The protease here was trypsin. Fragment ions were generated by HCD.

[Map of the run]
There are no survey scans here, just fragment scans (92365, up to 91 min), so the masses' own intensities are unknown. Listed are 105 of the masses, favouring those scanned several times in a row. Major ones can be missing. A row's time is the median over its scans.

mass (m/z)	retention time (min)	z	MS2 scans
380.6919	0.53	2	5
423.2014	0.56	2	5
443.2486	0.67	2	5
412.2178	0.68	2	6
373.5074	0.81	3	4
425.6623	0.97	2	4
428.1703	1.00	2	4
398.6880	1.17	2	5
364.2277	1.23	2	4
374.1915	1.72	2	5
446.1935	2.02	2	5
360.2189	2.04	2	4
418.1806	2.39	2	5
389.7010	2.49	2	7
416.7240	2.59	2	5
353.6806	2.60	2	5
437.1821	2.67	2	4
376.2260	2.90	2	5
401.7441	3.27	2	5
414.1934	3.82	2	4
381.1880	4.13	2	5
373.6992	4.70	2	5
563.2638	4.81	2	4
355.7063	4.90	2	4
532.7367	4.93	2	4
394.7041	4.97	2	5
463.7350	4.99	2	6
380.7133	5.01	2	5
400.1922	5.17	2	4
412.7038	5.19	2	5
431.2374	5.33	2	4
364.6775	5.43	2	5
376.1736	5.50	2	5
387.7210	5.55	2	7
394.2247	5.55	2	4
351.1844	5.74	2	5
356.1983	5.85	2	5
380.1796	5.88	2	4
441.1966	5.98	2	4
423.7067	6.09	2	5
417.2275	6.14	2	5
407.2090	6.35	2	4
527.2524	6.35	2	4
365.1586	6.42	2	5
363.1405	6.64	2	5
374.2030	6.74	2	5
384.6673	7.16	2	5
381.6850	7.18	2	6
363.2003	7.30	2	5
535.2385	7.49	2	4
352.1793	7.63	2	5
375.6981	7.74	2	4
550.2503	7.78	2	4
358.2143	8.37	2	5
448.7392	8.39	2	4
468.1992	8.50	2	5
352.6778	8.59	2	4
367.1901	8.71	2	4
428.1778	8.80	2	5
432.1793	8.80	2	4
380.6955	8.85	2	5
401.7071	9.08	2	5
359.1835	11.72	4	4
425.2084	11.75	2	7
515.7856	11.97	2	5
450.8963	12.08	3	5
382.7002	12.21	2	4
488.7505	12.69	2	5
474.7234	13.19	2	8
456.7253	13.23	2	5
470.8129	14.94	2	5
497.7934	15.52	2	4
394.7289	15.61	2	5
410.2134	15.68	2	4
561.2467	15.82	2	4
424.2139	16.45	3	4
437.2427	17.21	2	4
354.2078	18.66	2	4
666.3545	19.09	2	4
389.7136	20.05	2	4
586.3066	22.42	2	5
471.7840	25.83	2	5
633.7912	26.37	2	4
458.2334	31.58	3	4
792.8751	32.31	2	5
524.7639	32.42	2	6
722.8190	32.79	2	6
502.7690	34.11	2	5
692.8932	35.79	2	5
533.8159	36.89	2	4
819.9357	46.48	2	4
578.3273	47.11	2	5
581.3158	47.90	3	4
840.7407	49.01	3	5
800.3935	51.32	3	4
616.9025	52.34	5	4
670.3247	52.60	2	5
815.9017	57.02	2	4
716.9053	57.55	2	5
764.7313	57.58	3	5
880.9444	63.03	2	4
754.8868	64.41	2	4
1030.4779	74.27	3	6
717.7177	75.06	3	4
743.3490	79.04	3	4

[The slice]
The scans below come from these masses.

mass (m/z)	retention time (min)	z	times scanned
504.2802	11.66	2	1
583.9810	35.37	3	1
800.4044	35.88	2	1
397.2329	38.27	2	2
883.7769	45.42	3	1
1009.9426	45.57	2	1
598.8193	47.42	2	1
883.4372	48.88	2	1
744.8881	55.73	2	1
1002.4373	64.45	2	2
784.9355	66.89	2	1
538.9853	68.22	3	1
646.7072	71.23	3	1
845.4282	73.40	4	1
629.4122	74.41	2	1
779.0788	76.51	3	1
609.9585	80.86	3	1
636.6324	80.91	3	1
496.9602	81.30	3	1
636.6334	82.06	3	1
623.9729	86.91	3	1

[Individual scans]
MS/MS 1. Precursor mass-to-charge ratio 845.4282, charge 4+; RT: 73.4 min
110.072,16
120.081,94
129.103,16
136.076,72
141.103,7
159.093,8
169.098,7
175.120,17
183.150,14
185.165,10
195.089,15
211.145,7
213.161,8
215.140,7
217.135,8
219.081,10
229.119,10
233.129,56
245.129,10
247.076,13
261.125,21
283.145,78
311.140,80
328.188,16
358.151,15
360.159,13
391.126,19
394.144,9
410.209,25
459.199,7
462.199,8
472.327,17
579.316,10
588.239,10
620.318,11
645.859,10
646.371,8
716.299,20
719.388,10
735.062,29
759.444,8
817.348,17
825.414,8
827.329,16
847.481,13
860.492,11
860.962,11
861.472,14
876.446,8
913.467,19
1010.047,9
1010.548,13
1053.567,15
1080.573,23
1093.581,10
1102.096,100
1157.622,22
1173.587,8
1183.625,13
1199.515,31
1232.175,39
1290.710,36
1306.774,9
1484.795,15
Peaks accounted for: {"y1": 175.120, "y4": 472.327, "y7": 759.444, "y8": 860.492, "y10": 1080.573, "y12": 1290.710, "y12(2+)": 645.859, "y14": 1484.795, "y16(2+)": 860.962, "y20(2+)": 1010.047, "y21(2+)": 1053.567, "y22(2+)": 1102.096, "y22(3+)": 735.062, "y23(2+)": 1183.625, "b2": 311.140, "b3": 410.209, "y22-NH3(2+)": 1093.581, "a2": 283.145, "internal-PL-CO": 183.150, "internal-VL-CO": 185.165, "internal-GH": 195.089, "internal-PL": 211.145, "internal-VL": 213.161, "internal-FP-CO": 217.135, "internal-DM-CO": 219.081, "internal-LD": 229.119, "internal-PY-CO": 233.129, "internal-FP": 245.129, "internal-DM": 247.076, "internal-PY": 261.125, "internal-VLD": 328.188, "internal-LDM": 360.159, "internal-DMF": 394.144, "imm H": 110.072, "imm F": 120.081, "imm Y": 136.076, "y20(2+) iso1": 1010.548}
Peptide: FYVLDMFPYPSGAGLHVGHPLGYTATDILAR (good)

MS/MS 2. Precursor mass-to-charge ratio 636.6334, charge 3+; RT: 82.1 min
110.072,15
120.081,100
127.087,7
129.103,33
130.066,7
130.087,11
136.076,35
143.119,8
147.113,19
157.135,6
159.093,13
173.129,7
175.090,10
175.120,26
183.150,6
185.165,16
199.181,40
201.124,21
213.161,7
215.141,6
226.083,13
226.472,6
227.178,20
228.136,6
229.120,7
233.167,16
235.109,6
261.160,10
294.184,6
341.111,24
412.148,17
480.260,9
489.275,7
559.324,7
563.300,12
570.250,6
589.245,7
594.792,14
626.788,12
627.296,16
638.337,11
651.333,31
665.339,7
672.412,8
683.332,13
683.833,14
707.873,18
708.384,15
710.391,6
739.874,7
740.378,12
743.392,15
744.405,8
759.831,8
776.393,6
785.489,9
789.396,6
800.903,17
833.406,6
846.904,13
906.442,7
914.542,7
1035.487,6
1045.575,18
Peaks accounted for: {"y1": 175.120, "y4": 480.260, "y5": 627.296, "y9(2+)": 570.250, "y10(2+)": 626.788, "y11(2+)": 683.332, "y12(2+)": 739.874, "y5-CH4SO": 563.300, "y10-CH4SO(2+)": 594.792, "y11-CH4SO(2+)": 651.333, "y12-CH4SO(2+)": 707.873, "b2-H2O": 226.083, "b3-H2O": 341.111, "b4-H2O": 412.148, "b9-H2O": 1035.487, "imm F": 120.081, "y11(2+) iso1": 683.833}
Peptide: ENDALLIFDEVM(+15.99)TGFR + a sodium ion in place of a proton (+21.982 Da) (site open) (tentative)

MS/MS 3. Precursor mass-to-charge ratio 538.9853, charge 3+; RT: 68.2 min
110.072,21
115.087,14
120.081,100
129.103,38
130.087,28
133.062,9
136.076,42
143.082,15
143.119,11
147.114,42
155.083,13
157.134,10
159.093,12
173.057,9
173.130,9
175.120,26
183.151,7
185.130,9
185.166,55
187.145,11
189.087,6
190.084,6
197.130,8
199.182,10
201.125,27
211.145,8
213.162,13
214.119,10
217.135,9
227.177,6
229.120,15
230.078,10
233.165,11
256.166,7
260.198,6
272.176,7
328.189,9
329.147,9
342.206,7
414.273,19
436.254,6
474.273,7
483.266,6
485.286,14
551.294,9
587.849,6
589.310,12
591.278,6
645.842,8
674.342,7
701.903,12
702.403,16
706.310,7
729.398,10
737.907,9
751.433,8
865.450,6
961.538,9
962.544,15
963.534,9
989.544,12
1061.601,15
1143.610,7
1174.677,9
Peaks accounted for: {"y1": 147.114, "y2": 260.198, "y4": 414.273, "y9": 962.544, "y10": 1061.601, "y11": 1174.677, "y11(2+)": 587.849, "y13(2+)": 701.903, "y14(2+)": 751.433, "b2": 213.162, "b3": 328.189, "b9": 989.544, "y1-H2O": 129.103, "y1-NH3": 130.087, "a2": 185.166, "a9": 961.538, "internal-DIL": 342.206, "y13(2+) iso1": 702.403}
Peptide: IVDILVEQGIVPGIK with a sodium ion in place of a proton (+21.982 Da) (unlocalised) (good)

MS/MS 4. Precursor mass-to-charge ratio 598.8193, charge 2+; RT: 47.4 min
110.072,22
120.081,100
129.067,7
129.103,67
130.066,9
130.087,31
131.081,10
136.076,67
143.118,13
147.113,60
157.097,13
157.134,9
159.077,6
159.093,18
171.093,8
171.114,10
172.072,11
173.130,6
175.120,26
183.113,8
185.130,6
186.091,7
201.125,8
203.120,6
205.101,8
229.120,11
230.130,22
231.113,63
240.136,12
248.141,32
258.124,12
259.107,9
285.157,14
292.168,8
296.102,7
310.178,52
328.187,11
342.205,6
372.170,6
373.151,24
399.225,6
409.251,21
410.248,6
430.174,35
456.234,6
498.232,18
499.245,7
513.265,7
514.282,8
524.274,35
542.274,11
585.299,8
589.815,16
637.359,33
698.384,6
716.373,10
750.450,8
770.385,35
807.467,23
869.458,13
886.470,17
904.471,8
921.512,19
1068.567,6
Peaks accounted for: -
Peptide: not identified

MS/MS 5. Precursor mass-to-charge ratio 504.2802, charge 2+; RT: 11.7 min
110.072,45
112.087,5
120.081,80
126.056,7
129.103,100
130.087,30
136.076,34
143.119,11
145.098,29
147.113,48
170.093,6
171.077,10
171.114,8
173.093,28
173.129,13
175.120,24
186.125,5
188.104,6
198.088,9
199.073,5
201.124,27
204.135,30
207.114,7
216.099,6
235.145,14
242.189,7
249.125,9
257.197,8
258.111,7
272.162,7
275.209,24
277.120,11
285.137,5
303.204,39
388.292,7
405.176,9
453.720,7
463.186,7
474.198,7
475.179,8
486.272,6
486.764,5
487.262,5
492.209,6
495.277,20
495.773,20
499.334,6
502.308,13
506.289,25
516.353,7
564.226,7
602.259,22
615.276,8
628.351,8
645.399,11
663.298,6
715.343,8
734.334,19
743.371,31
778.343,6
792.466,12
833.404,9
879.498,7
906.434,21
Peaks accounted for: {"y1": 147.113, "y2": 275.209, "y3": 388.292, "y4": 516.353, "y5": 645.399, "y6": 792.466, "y7": 879.498, "b2": 216.099, "b4": 492.209, "y1-H2O": 129.103, "y1-NH3": 130.087, "y2-H2O": 257.197, "b2-H2O": 198.088, "b2-NH3": 199.073, "b4-H2O": 474.198, "b5-H2O": 602.259, "b6-H2O": 715.343, "a2": 188.104, "precursor-H2O(2+)": 495.277, "precursor-NH3(2+)": 495.773, "internal-FEQ": 405.176, "imm F": 120.081}
Peptide: QSFEQIKK (firm)

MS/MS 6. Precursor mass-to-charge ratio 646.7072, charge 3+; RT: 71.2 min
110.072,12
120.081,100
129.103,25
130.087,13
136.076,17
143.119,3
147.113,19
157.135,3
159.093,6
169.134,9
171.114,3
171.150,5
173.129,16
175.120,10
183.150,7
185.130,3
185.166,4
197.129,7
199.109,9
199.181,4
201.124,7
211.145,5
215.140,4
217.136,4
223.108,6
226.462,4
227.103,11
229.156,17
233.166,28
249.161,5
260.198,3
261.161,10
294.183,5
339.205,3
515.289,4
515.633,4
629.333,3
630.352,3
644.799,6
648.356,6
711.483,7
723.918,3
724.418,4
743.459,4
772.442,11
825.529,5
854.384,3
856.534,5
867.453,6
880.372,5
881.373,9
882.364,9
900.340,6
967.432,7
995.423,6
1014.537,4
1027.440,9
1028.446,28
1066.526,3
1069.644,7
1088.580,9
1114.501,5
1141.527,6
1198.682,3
Peaks accounted for: {"y1": 147.113, "y2": 260.198, "y7": 711.483, "y8": 825.529, "b8": 867.453, "b9": 1014.537, "y1-H2O": 129.103, "y1-NH3": 130.087, "b2-NH3": 211.145, "internal-PVAA": 339.205, "imm F": 120.081}
Peptide: KVPDLAENFVNPVAALLK (good)

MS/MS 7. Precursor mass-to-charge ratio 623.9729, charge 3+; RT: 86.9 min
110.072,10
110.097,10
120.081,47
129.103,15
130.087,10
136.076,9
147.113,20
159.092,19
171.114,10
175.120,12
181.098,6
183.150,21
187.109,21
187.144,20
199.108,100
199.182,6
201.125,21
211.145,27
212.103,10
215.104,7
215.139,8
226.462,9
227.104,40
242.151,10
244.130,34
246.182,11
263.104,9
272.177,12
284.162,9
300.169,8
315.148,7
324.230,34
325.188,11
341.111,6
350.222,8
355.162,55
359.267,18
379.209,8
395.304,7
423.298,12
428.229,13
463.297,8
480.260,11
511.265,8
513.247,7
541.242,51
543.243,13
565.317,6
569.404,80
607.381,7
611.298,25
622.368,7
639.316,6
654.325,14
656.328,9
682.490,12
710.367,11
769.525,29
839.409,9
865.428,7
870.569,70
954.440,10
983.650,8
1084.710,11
Peaks accounted for: {"y1": 175.120, "y3": 379.209, "y4": 480.260, "y5": 611.298, "y6": 710.367, "y7": 839.409, "y8": 954.440, "b5": 543.243, "b6": 656.328, "b3-H2O": 341.111, "imm F": 120.081}
Peptide: ENDALLIFDEVMTGFR (good)

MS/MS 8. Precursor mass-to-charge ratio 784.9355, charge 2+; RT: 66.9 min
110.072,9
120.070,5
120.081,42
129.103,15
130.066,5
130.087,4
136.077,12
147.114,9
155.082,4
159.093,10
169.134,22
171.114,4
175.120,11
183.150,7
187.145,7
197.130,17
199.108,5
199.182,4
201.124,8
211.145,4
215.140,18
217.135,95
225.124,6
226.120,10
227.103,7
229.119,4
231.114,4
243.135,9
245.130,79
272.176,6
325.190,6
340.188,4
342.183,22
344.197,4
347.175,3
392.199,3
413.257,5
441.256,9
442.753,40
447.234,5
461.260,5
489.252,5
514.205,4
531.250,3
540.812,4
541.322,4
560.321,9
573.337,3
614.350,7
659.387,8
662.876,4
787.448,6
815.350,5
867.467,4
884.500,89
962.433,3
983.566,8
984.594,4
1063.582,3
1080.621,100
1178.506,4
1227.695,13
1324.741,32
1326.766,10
Peaks accounted for: {"y1": 175.120, "y4": 447.234, "y5": 560.321, "y6": 659.387, "y7": 787.448, "y8": 884.500, "y8(2+)": 442.753, "y9": 983.566, "y10": 1080.621, "y10(2+)": 540.812, "y11": 1227.695, "y11(2+)": 614.350, "y12": 1324.741, "y12(2+)": 662.876, "b2": 245.130, "b3": 342.183, "b4": 489.252, "y8-NH3": 867.467, "a2": 217.135, "a4": 461.260, "internal-PV-CO": 169.134, "internal-PV": 197.130, "internal-IS": 201.124, "internal-PQ": 226.120, "internal-VPQ": 325.190, "internal-FPV": 344.197, "internal-FPF": 392.199, "imm F": 120.081}
Peptide: PFPFPVPQVISANR (firm)

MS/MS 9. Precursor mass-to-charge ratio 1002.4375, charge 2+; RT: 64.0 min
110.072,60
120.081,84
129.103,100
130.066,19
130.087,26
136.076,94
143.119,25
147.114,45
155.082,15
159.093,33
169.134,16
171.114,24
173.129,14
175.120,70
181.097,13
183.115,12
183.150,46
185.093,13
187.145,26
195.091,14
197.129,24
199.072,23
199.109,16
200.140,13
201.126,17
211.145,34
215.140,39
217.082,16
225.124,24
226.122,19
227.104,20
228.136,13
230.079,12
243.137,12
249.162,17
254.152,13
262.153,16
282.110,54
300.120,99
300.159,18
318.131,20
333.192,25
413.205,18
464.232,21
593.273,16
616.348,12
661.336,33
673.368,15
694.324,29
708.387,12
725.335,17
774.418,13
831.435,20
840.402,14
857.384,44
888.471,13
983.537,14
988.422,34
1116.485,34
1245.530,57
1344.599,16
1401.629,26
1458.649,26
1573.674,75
Peaks accounted for: {"y1": 175.120, "y2": 262.153, "y3": 333.192, "y4": 464.232, "y5": 593.273, "y6": 694.324, "y7": 857.384, "y8": 988.422, "y9": 1116.485, "y10": 1245.530, "y11": 1344.599, "y12": 1401.629, "y13": 1458.649, "y14": 1573.674, "b2": 217.082, "b3": 318.131, "b2-H2O": 199.072, "b3-H2O": 300.120, "b4-H2O": 413.205, "internal-TL-CO": 187.145, "internal-TL-H2O": 197.129, "internal-TL": 215.140, "internal-N(+0.98)GG": 230.079, "imm Y": 136.076}
Peptide: DTTLN(+0.98)GGVEQMYTEMASR (firm)

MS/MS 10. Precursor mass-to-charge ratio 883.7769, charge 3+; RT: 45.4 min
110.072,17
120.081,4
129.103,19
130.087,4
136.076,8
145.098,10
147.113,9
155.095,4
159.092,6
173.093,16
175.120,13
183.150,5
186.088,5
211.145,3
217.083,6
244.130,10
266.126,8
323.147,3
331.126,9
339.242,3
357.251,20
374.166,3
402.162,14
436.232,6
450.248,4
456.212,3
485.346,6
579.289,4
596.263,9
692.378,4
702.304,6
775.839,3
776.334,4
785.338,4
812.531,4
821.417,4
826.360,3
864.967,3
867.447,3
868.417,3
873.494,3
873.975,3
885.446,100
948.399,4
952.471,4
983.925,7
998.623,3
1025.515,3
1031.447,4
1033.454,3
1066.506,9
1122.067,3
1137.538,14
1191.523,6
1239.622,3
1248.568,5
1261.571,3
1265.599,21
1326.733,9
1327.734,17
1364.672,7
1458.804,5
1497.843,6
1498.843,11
Peaks accounted for: {"y1": 147.113, "y3": 357.251, "y4": 485.346, "y7": 812.531, "y12": 1458.804, "y19(2+)": 1122.067, "b2": 173.093, "b3": 244.130, "b11": 1191.523, "b11(2+)": 596.263, "b13(2+)": 702.304, "b14(2+)": 775.839, "b15(2+)": 826.360, "b17(2+)": 983.925, "b18(2+)": 1033.454, "y1-H2O": 129.103, "y1-NH3": 130.087, "y3-H2O": 339.242, "a2": 145.098, "imm H": 110.072, "imm F": 120.081, "imm Y": 136.076, "imm W": 159.092, "b14(2+) iso1": 776.334}
Peptide: TAAYGHFGRDDPDFTWEVVKPLK (firm)
Likely also present: SENAVQANMELEFQR/2 at m/z 883.41, with y1 175.120, b2 217.083, b3 331.126, b4 402.162, y3 450.248, y4 579.289, y5 692.378, y6 821.417, y8 1066.506, y9 1137.538, y10 1265.599, y11 1364.672

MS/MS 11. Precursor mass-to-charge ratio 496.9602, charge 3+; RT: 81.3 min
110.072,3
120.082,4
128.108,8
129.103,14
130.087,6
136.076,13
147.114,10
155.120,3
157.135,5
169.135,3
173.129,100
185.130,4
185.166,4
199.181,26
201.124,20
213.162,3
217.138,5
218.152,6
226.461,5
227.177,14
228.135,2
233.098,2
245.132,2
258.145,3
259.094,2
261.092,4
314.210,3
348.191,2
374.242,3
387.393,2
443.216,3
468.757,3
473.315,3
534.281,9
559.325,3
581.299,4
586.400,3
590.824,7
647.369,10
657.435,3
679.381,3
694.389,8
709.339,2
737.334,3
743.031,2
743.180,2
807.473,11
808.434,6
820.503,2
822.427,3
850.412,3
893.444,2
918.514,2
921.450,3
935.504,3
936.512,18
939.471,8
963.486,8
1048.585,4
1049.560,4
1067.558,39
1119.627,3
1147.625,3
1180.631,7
Peaks accounted for: {"y1": 147.114, "y3": 374.242, "y4": 473.315, "y5": 586.400, "y6": 657.435, "y7": 820.503, "b2": 185.130, "b4": 443.216, "y1-H2O": 129.103, "y1-NH3": 130.087, "y2-NH3": 258.145, "a2": 157.135, "imm Y": 136.076}
Peptide: ALEEILYALVVQK (good)

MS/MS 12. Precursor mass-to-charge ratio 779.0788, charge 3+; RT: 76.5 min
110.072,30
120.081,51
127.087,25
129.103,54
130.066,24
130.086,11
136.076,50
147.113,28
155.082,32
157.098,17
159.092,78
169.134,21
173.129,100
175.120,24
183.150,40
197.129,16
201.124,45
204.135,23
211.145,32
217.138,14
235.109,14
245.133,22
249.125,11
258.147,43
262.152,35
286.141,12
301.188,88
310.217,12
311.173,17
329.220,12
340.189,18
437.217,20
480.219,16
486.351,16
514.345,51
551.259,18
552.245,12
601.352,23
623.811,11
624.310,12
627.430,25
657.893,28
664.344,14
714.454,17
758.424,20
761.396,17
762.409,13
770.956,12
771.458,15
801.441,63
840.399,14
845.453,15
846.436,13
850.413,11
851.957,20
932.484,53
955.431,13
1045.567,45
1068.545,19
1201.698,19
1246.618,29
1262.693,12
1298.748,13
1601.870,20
Peaks accounted for: {"y1": 147.113, "y11": 1262.693, "y14": 1601.870, "y14(2+)": 801.441, "y15(2+)": 851.957, "b2": 201.124, "b3": 258.147, "y1-H2O": 129.103, "y1-NH3": 130.086, "y3-H2O": 329.220, "a2": 173.129, "internal-GVE": 286.141, "internal-PLE": 340.189, "imm F": 120.081}
Peptide: SLGVEFTPLEESIKETVESLK (good)

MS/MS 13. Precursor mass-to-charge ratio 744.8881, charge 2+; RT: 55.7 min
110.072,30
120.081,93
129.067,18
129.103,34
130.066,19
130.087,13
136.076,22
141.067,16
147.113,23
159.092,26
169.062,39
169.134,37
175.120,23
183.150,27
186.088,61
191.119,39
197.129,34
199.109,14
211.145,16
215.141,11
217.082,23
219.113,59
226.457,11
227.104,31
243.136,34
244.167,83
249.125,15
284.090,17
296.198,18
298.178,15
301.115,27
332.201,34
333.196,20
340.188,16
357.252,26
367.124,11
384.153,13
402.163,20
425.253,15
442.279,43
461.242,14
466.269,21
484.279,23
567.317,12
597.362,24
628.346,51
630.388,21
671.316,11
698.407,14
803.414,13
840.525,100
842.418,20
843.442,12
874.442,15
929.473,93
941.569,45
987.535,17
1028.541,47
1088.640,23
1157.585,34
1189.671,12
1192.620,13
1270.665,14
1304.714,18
Peaks accounted for: {"y1": 175.120, "y4": 442.279, "y6": 628.346, "y9": 929.473, "y10": 1028.541, "y11": 1157.585, "y12": 1270.665, "b2": 219.113, "b3": 332.201, "b4": 461.242, "y4-NH3": 425.253, "a2": 191.119, "internal-EPI": 340.188, "imm F": 120.081}
Peptide: AFLEVSVDGEPIGR (firm)
Likely also present: GQDTFTPISSVLPK/2 at m/z 745.40, with y1 147.113, b2 186.088, y2 244.167, b3 301.115, y3 357.252, b4 402.163, y6 630.388, y8 840.525, y9 941.569, y10 1088.640, y12 1304.714

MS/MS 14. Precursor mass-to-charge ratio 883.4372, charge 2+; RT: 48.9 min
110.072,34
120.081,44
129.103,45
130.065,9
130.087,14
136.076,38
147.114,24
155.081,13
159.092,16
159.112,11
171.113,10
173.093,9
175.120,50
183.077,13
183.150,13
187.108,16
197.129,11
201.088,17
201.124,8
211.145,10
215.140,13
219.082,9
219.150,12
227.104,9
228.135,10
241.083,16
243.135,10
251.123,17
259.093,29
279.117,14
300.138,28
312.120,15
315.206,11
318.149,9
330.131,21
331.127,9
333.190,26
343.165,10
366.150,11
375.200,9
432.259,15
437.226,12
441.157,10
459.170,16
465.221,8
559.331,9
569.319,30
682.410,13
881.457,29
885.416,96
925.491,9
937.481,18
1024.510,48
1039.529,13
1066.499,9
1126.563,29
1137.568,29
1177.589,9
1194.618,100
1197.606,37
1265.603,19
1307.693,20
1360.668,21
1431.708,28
Peaks accounted for: {"y1": 175.120, "y3": 375.200, "y8": 937.481, "y9": 1024.510, "y11": 1194.618, "y12": 1307.693, "b2": 201.088, "b3": 330.131, "b4": 459.170, "y11-NH3": 1177.589, "b2-H2O": 183.077, "b3-H2O": 312.120, "a2": 173.093, "imm Y": 136.076}
Peptide: EAEEIGLSNTYALAER (firm)

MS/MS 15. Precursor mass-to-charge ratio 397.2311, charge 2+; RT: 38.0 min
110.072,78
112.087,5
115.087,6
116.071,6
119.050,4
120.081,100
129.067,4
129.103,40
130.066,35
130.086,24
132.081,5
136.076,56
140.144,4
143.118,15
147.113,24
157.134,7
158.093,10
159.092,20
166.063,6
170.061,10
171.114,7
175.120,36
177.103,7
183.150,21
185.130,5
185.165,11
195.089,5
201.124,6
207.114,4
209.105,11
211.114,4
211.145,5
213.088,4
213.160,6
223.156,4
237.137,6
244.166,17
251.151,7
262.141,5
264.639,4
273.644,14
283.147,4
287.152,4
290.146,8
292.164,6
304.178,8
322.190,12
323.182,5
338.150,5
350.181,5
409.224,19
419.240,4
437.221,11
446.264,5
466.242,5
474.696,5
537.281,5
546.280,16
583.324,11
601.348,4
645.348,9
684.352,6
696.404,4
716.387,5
Peaks accounted for: {"y1": 147.113, "y2": 262.141, "y4": 446.264, "y5": 583.324, "y5(2+)": 292.164, "y6": 696.404, "b2": 211.145, "b4": 419.240, "y1-H2O": 129.103, "y1-NH3": 130.086, "a2": 183.150, "internal-LHA": 322.190, "imm H": 110.072}
Peptide: PLHAIDK (good)

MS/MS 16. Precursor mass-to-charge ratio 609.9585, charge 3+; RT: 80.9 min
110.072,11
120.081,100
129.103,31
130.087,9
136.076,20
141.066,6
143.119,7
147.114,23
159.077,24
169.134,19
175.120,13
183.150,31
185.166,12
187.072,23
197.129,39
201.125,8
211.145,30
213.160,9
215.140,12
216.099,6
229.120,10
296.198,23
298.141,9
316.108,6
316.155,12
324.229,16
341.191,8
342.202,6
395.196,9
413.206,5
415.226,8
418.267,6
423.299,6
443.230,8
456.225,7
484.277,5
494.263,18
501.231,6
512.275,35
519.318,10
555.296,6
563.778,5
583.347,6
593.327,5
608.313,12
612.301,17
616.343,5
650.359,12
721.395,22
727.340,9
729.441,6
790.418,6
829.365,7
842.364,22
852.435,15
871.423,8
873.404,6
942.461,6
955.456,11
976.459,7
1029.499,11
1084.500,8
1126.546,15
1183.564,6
Peaks accounted for: {"y1": 147.114, "y4": 418.267, "y5": 519.318, "y6": 650.359, "y7": 721.395, "y8": 852.435, "b2": 187.072, "b5": 501.231, "b8": 829.365, "y1-H2O": 129.103, "y1-NH3": 130.087, "y4-NH3(2+)": 201.125, "a2": 159.077, "imm F": 120.081}
Peptide: DATNVEQAFMAMTSAIK (firm)

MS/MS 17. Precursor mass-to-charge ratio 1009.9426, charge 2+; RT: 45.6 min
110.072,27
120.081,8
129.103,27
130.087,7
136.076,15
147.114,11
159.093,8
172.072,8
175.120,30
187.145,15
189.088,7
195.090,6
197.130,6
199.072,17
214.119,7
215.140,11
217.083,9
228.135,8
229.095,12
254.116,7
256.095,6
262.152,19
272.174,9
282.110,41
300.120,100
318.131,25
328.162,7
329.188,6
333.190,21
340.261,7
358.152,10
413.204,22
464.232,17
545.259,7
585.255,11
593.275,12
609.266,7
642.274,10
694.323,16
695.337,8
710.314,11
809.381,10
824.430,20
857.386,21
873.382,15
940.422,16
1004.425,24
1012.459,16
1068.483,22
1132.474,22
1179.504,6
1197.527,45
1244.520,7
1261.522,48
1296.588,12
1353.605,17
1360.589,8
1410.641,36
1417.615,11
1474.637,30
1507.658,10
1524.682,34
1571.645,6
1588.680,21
Against scan 9, this peptide measures about 15.01 Da heavier. Shared peaks include scan 9's b3, y1, y2, y3, y4, y5, y6 and y7. Moved by the same mass: that scan's y14 to 1588.680.
Peaks accounted for: {"y1": 175.120, "y2": 262.152, "y3": 333.190, "y4": 464.232, "y5": 593.275, "y6": 694.323, "y7": 857.386, "y8": 1004.425, "y9": 1132.474, "y10": 1261.522, "y11": 1360.589, "y12": 1417.615, "y13": 1474.637, "y14": 1588.680, "b2": 217.083, "b3": 318.131, "b5": 545.259, "y8-CH4SO": 940.422, "y9-CH4SO": 1068.483, "y10-CH4SO": 1197.527, "y11-CH4SO": 1296.588, "y13-CH4SO": 1410.641, "y14-CH4SO": 1524.682, "y14-NH3": 1571.645, "b2-H2O": 199.072, "b3-H2O": 300.120, "b4-H2O": 413.204, "b6-NH3": 585.255, "b7-NH3": 642.274, "a2": 189.088, "internal-NG": 172.072, "internal-TL-CO": 187.145, "internal-TL-H2O": 197.130, "internal-GGV": 214.119, "internal-TL": 215.140, "internal-LN": 228.135, "internal-NGG": 229.095, "internal-NGGV": 328.162, "imm Y": 136.076}
Peptide: DTTLNGGVEQM(+15.99)YTEMASR (firm)

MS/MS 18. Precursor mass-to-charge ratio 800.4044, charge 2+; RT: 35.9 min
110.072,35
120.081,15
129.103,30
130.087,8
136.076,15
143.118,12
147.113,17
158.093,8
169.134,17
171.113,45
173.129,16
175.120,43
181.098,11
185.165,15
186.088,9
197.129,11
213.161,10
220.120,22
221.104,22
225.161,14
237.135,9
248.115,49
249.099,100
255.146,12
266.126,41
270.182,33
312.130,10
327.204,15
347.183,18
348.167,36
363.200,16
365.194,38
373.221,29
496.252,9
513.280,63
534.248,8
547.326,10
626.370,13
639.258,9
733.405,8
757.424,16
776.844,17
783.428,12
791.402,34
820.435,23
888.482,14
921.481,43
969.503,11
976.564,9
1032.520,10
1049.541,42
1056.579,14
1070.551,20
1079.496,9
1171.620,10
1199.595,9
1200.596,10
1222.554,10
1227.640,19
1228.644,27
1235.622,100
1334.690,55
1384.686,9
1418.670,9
Peaks accounted for: {"y1": 175.120, "y3": 363.200, "y5": 547.326, "y6": 733.405, "y7": 820.435, "y8": 921.481, "y9": 1049.541, "y10": 1235.622, "y11": 1334.690, "b2": 266.126, "b3": 365.194, "y1-NH3": 158.093, "y9-NH3": 1032.520, "b2-H2O": 248.115, "b2-NH3": 249.099, "b3-H2O": 347.183, "b3-NH3": 348.167, "b4-NH3": 534.248, "precursor-H2O(2+)": 791.402, "internal-HV": 237.135, "imm H": 110.072}
Peptide: QHVWQTSWAISTR (firm)

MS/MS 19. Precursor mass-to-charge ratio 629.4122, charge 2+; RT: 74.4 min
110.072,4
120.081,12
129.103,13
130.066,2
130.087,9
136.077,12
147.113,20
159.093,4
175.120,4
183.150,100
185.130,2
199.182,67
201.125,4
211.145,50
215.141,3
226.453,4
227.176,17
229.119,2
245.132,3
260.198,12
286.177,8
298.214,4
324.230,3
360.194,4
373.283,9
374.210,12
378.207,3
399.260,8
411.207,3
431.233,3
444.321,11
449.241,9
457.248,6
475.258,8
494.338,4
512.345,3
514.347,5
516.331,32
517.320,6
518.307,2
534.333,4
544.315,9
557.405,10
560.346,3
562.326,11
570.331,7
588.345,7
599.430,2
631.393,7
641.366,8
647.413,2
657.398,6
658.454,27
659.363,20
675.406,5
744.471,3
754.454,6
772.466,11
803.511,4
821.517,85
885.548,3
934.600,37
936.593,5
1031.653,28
Peaks accounted for: {"y1": 147.113, "y2": 260.198, "y3": 373.283, "y4": 444.321, "y5": 557.405, "y6": 658.454, "y7": 821.517, "y8": 934.600, "y9": 1031.653, "y9(2+)": 516.331, "b2": 227.176, "b3": 324.230, "b8": 885.548, "y1-H2O": 129.103, "y1-NH3": 130.087, "y7-H2O": 803.511, "a2": 199.182, "internal-LP-CO": 183.150, "internal-LA": 185.130, "internal-LP": 211.145, "internal-TL": 215.141, "internal-TLA": 286.177, "internal-LAL": 298.214, "internal-LYT-H2O": 360.194, "internal-PLY": 374.210, "internal-LYT": 378.207, "internal-TLAL": 399.260, "internal-YTLA": 449.241, "internal-PLYT": 475.258, "internal-PLYTL": 588.345, "imm Y": 136.077}
Peptide: LLPLYTLALLK (good) / LLPLYTLALIK (speculative)
The sequence fits with Ile and with Leu.

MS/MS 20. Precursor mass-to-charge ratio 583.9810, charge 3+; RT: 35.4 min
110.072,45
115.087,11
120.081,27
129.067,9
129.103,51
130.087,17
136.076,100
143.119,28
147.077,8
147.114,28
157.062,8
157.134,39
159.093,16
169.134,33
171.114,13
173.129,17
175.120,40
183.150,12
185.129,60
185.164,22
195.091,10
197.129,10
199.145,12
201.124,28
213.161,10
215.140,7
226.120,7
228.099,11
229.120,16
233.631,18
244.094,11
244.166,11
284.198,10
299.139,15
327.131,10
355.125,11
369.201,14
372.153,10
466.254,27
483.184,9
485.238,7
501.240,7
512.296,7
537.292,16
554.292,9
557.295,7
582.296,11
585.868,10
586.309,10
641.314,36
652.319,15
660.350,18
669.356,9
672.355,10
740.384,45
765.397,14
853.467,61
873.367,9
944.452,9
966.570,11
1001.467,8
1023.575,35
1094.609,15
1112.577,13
Peaks accounted for: {"y1": 175.120, "y6": 641.314, "y7": 740.384, "y8": 853.467, "y10": 1023.575, "y10(2+)": 512.296, "y11": 1094.609, "y14(2+)": 669.356, "b2": 185.129, "b3": 284.198, "y14-H2O(2+)": 660.350, "a2": 157.134, "internal-N(+0.98)GA": 244.094, "imm H": 110.072}
Peptide: LAVEN(+0.98)GAAGIIVSNHGAR (good)

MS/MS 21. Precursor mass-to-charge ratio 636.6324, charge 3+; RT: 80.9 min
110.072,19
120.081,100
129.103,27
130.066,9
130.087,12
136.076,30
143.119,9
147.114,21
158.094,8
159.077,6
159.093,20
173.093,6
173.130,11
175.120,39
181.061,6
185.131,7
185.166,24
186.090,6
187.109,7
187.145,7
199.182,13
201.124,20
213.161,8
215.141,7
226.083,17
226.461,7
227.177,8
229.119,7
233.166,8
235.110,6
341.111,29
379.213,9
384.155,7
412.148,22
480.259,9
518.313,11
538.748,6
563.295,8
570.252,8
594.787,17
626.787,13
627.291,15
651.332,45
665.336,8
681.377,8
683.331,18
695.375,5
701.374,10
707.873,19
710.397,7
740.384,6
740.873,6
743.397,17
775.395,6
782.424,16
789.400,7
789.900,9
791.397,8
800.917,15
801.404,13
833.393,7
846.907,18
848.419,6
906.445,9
Relative to scan 7, this peptide measures about 37.98 Da heavier. Recurring here: scan 7's y1, y3 and y4.
Peaks accounted for: {"y1": 175.120, "y3": 379.213, "y4": 480.259, "y5": 627.291, "y9(2+)": 570.252, "y10(2+)": 626.787, "y11(2+)": 683.331, "y13(2+)": 775.395, "y1-NH3": 158.094, "y5-CH4SO": 563.295, "y10-CH4SO(2+)": 594.787, "y11-CH4SO(2+)": 651.332, "y13-CH4SO(2+)": 743.397, "b2-H2O": 226.083, "b3-H2O": 341.111, "b4-H2O": 412.148, "imm F": 120.081}
Peptide: ENDALLIFDEVM(+15.99)TGFR + a sodium ion in place of a proton (+21.982 Da) (site open) (good)

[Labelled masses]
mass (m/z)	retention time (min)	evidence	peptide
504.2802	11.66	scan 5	QSFEQIKK
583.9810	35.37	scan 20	LAVEN(+0.98)GAAGIIVSNHGAR
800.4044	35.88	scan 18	QHVWQTSWAISTR
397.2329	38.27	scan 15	PLHAIDK
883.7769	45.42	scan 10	TAAYGHFGRDDPDFTWEVVKPLK
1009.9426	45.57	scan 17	DTTLNGGVEQM(+15.99)YTEMASR
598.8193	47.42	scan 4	no label
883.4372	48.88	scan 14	EAEEIGLSNTYALAER
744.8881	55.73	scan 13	AFLEVSVDGEPIGR
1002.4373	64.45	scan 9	DTTLN(+0.98)GGVEQMYTEMASR
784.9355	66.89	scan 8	PFPFPVPQVISANR
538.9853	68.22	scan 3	IVDILVEQGIVPGIK, carrying a sodium ion in place of a proton (+21.982 Da) at an undetermined site
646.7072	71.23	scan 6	KVPDLAENFVNPVAALLK
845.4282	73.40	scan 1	FYVLDMFPYPSGAGLHVGHPLGYTATDILAR
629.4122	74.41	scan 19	LLPLYTLALLK
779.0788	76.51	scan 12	SLGVEFTPLEESIKETVESLK
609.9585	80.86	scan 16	DATNVEQAFMAMTSAIK
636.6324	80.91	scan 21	ENDALLIFDEVM(+15.99)TGFR with a sodium ion in place of a proton (+21.982 Da) (unlocalised)
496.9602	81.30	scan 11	ALEEILYALVVQK
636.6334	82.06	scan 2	ENDALLIFDEVM(+15.99)TGFR with a sodium ion in place of a proton (+21.982 Da) (unlocalised) (only a guess)
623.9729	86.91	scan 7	ENDALLIFDEVMTGFR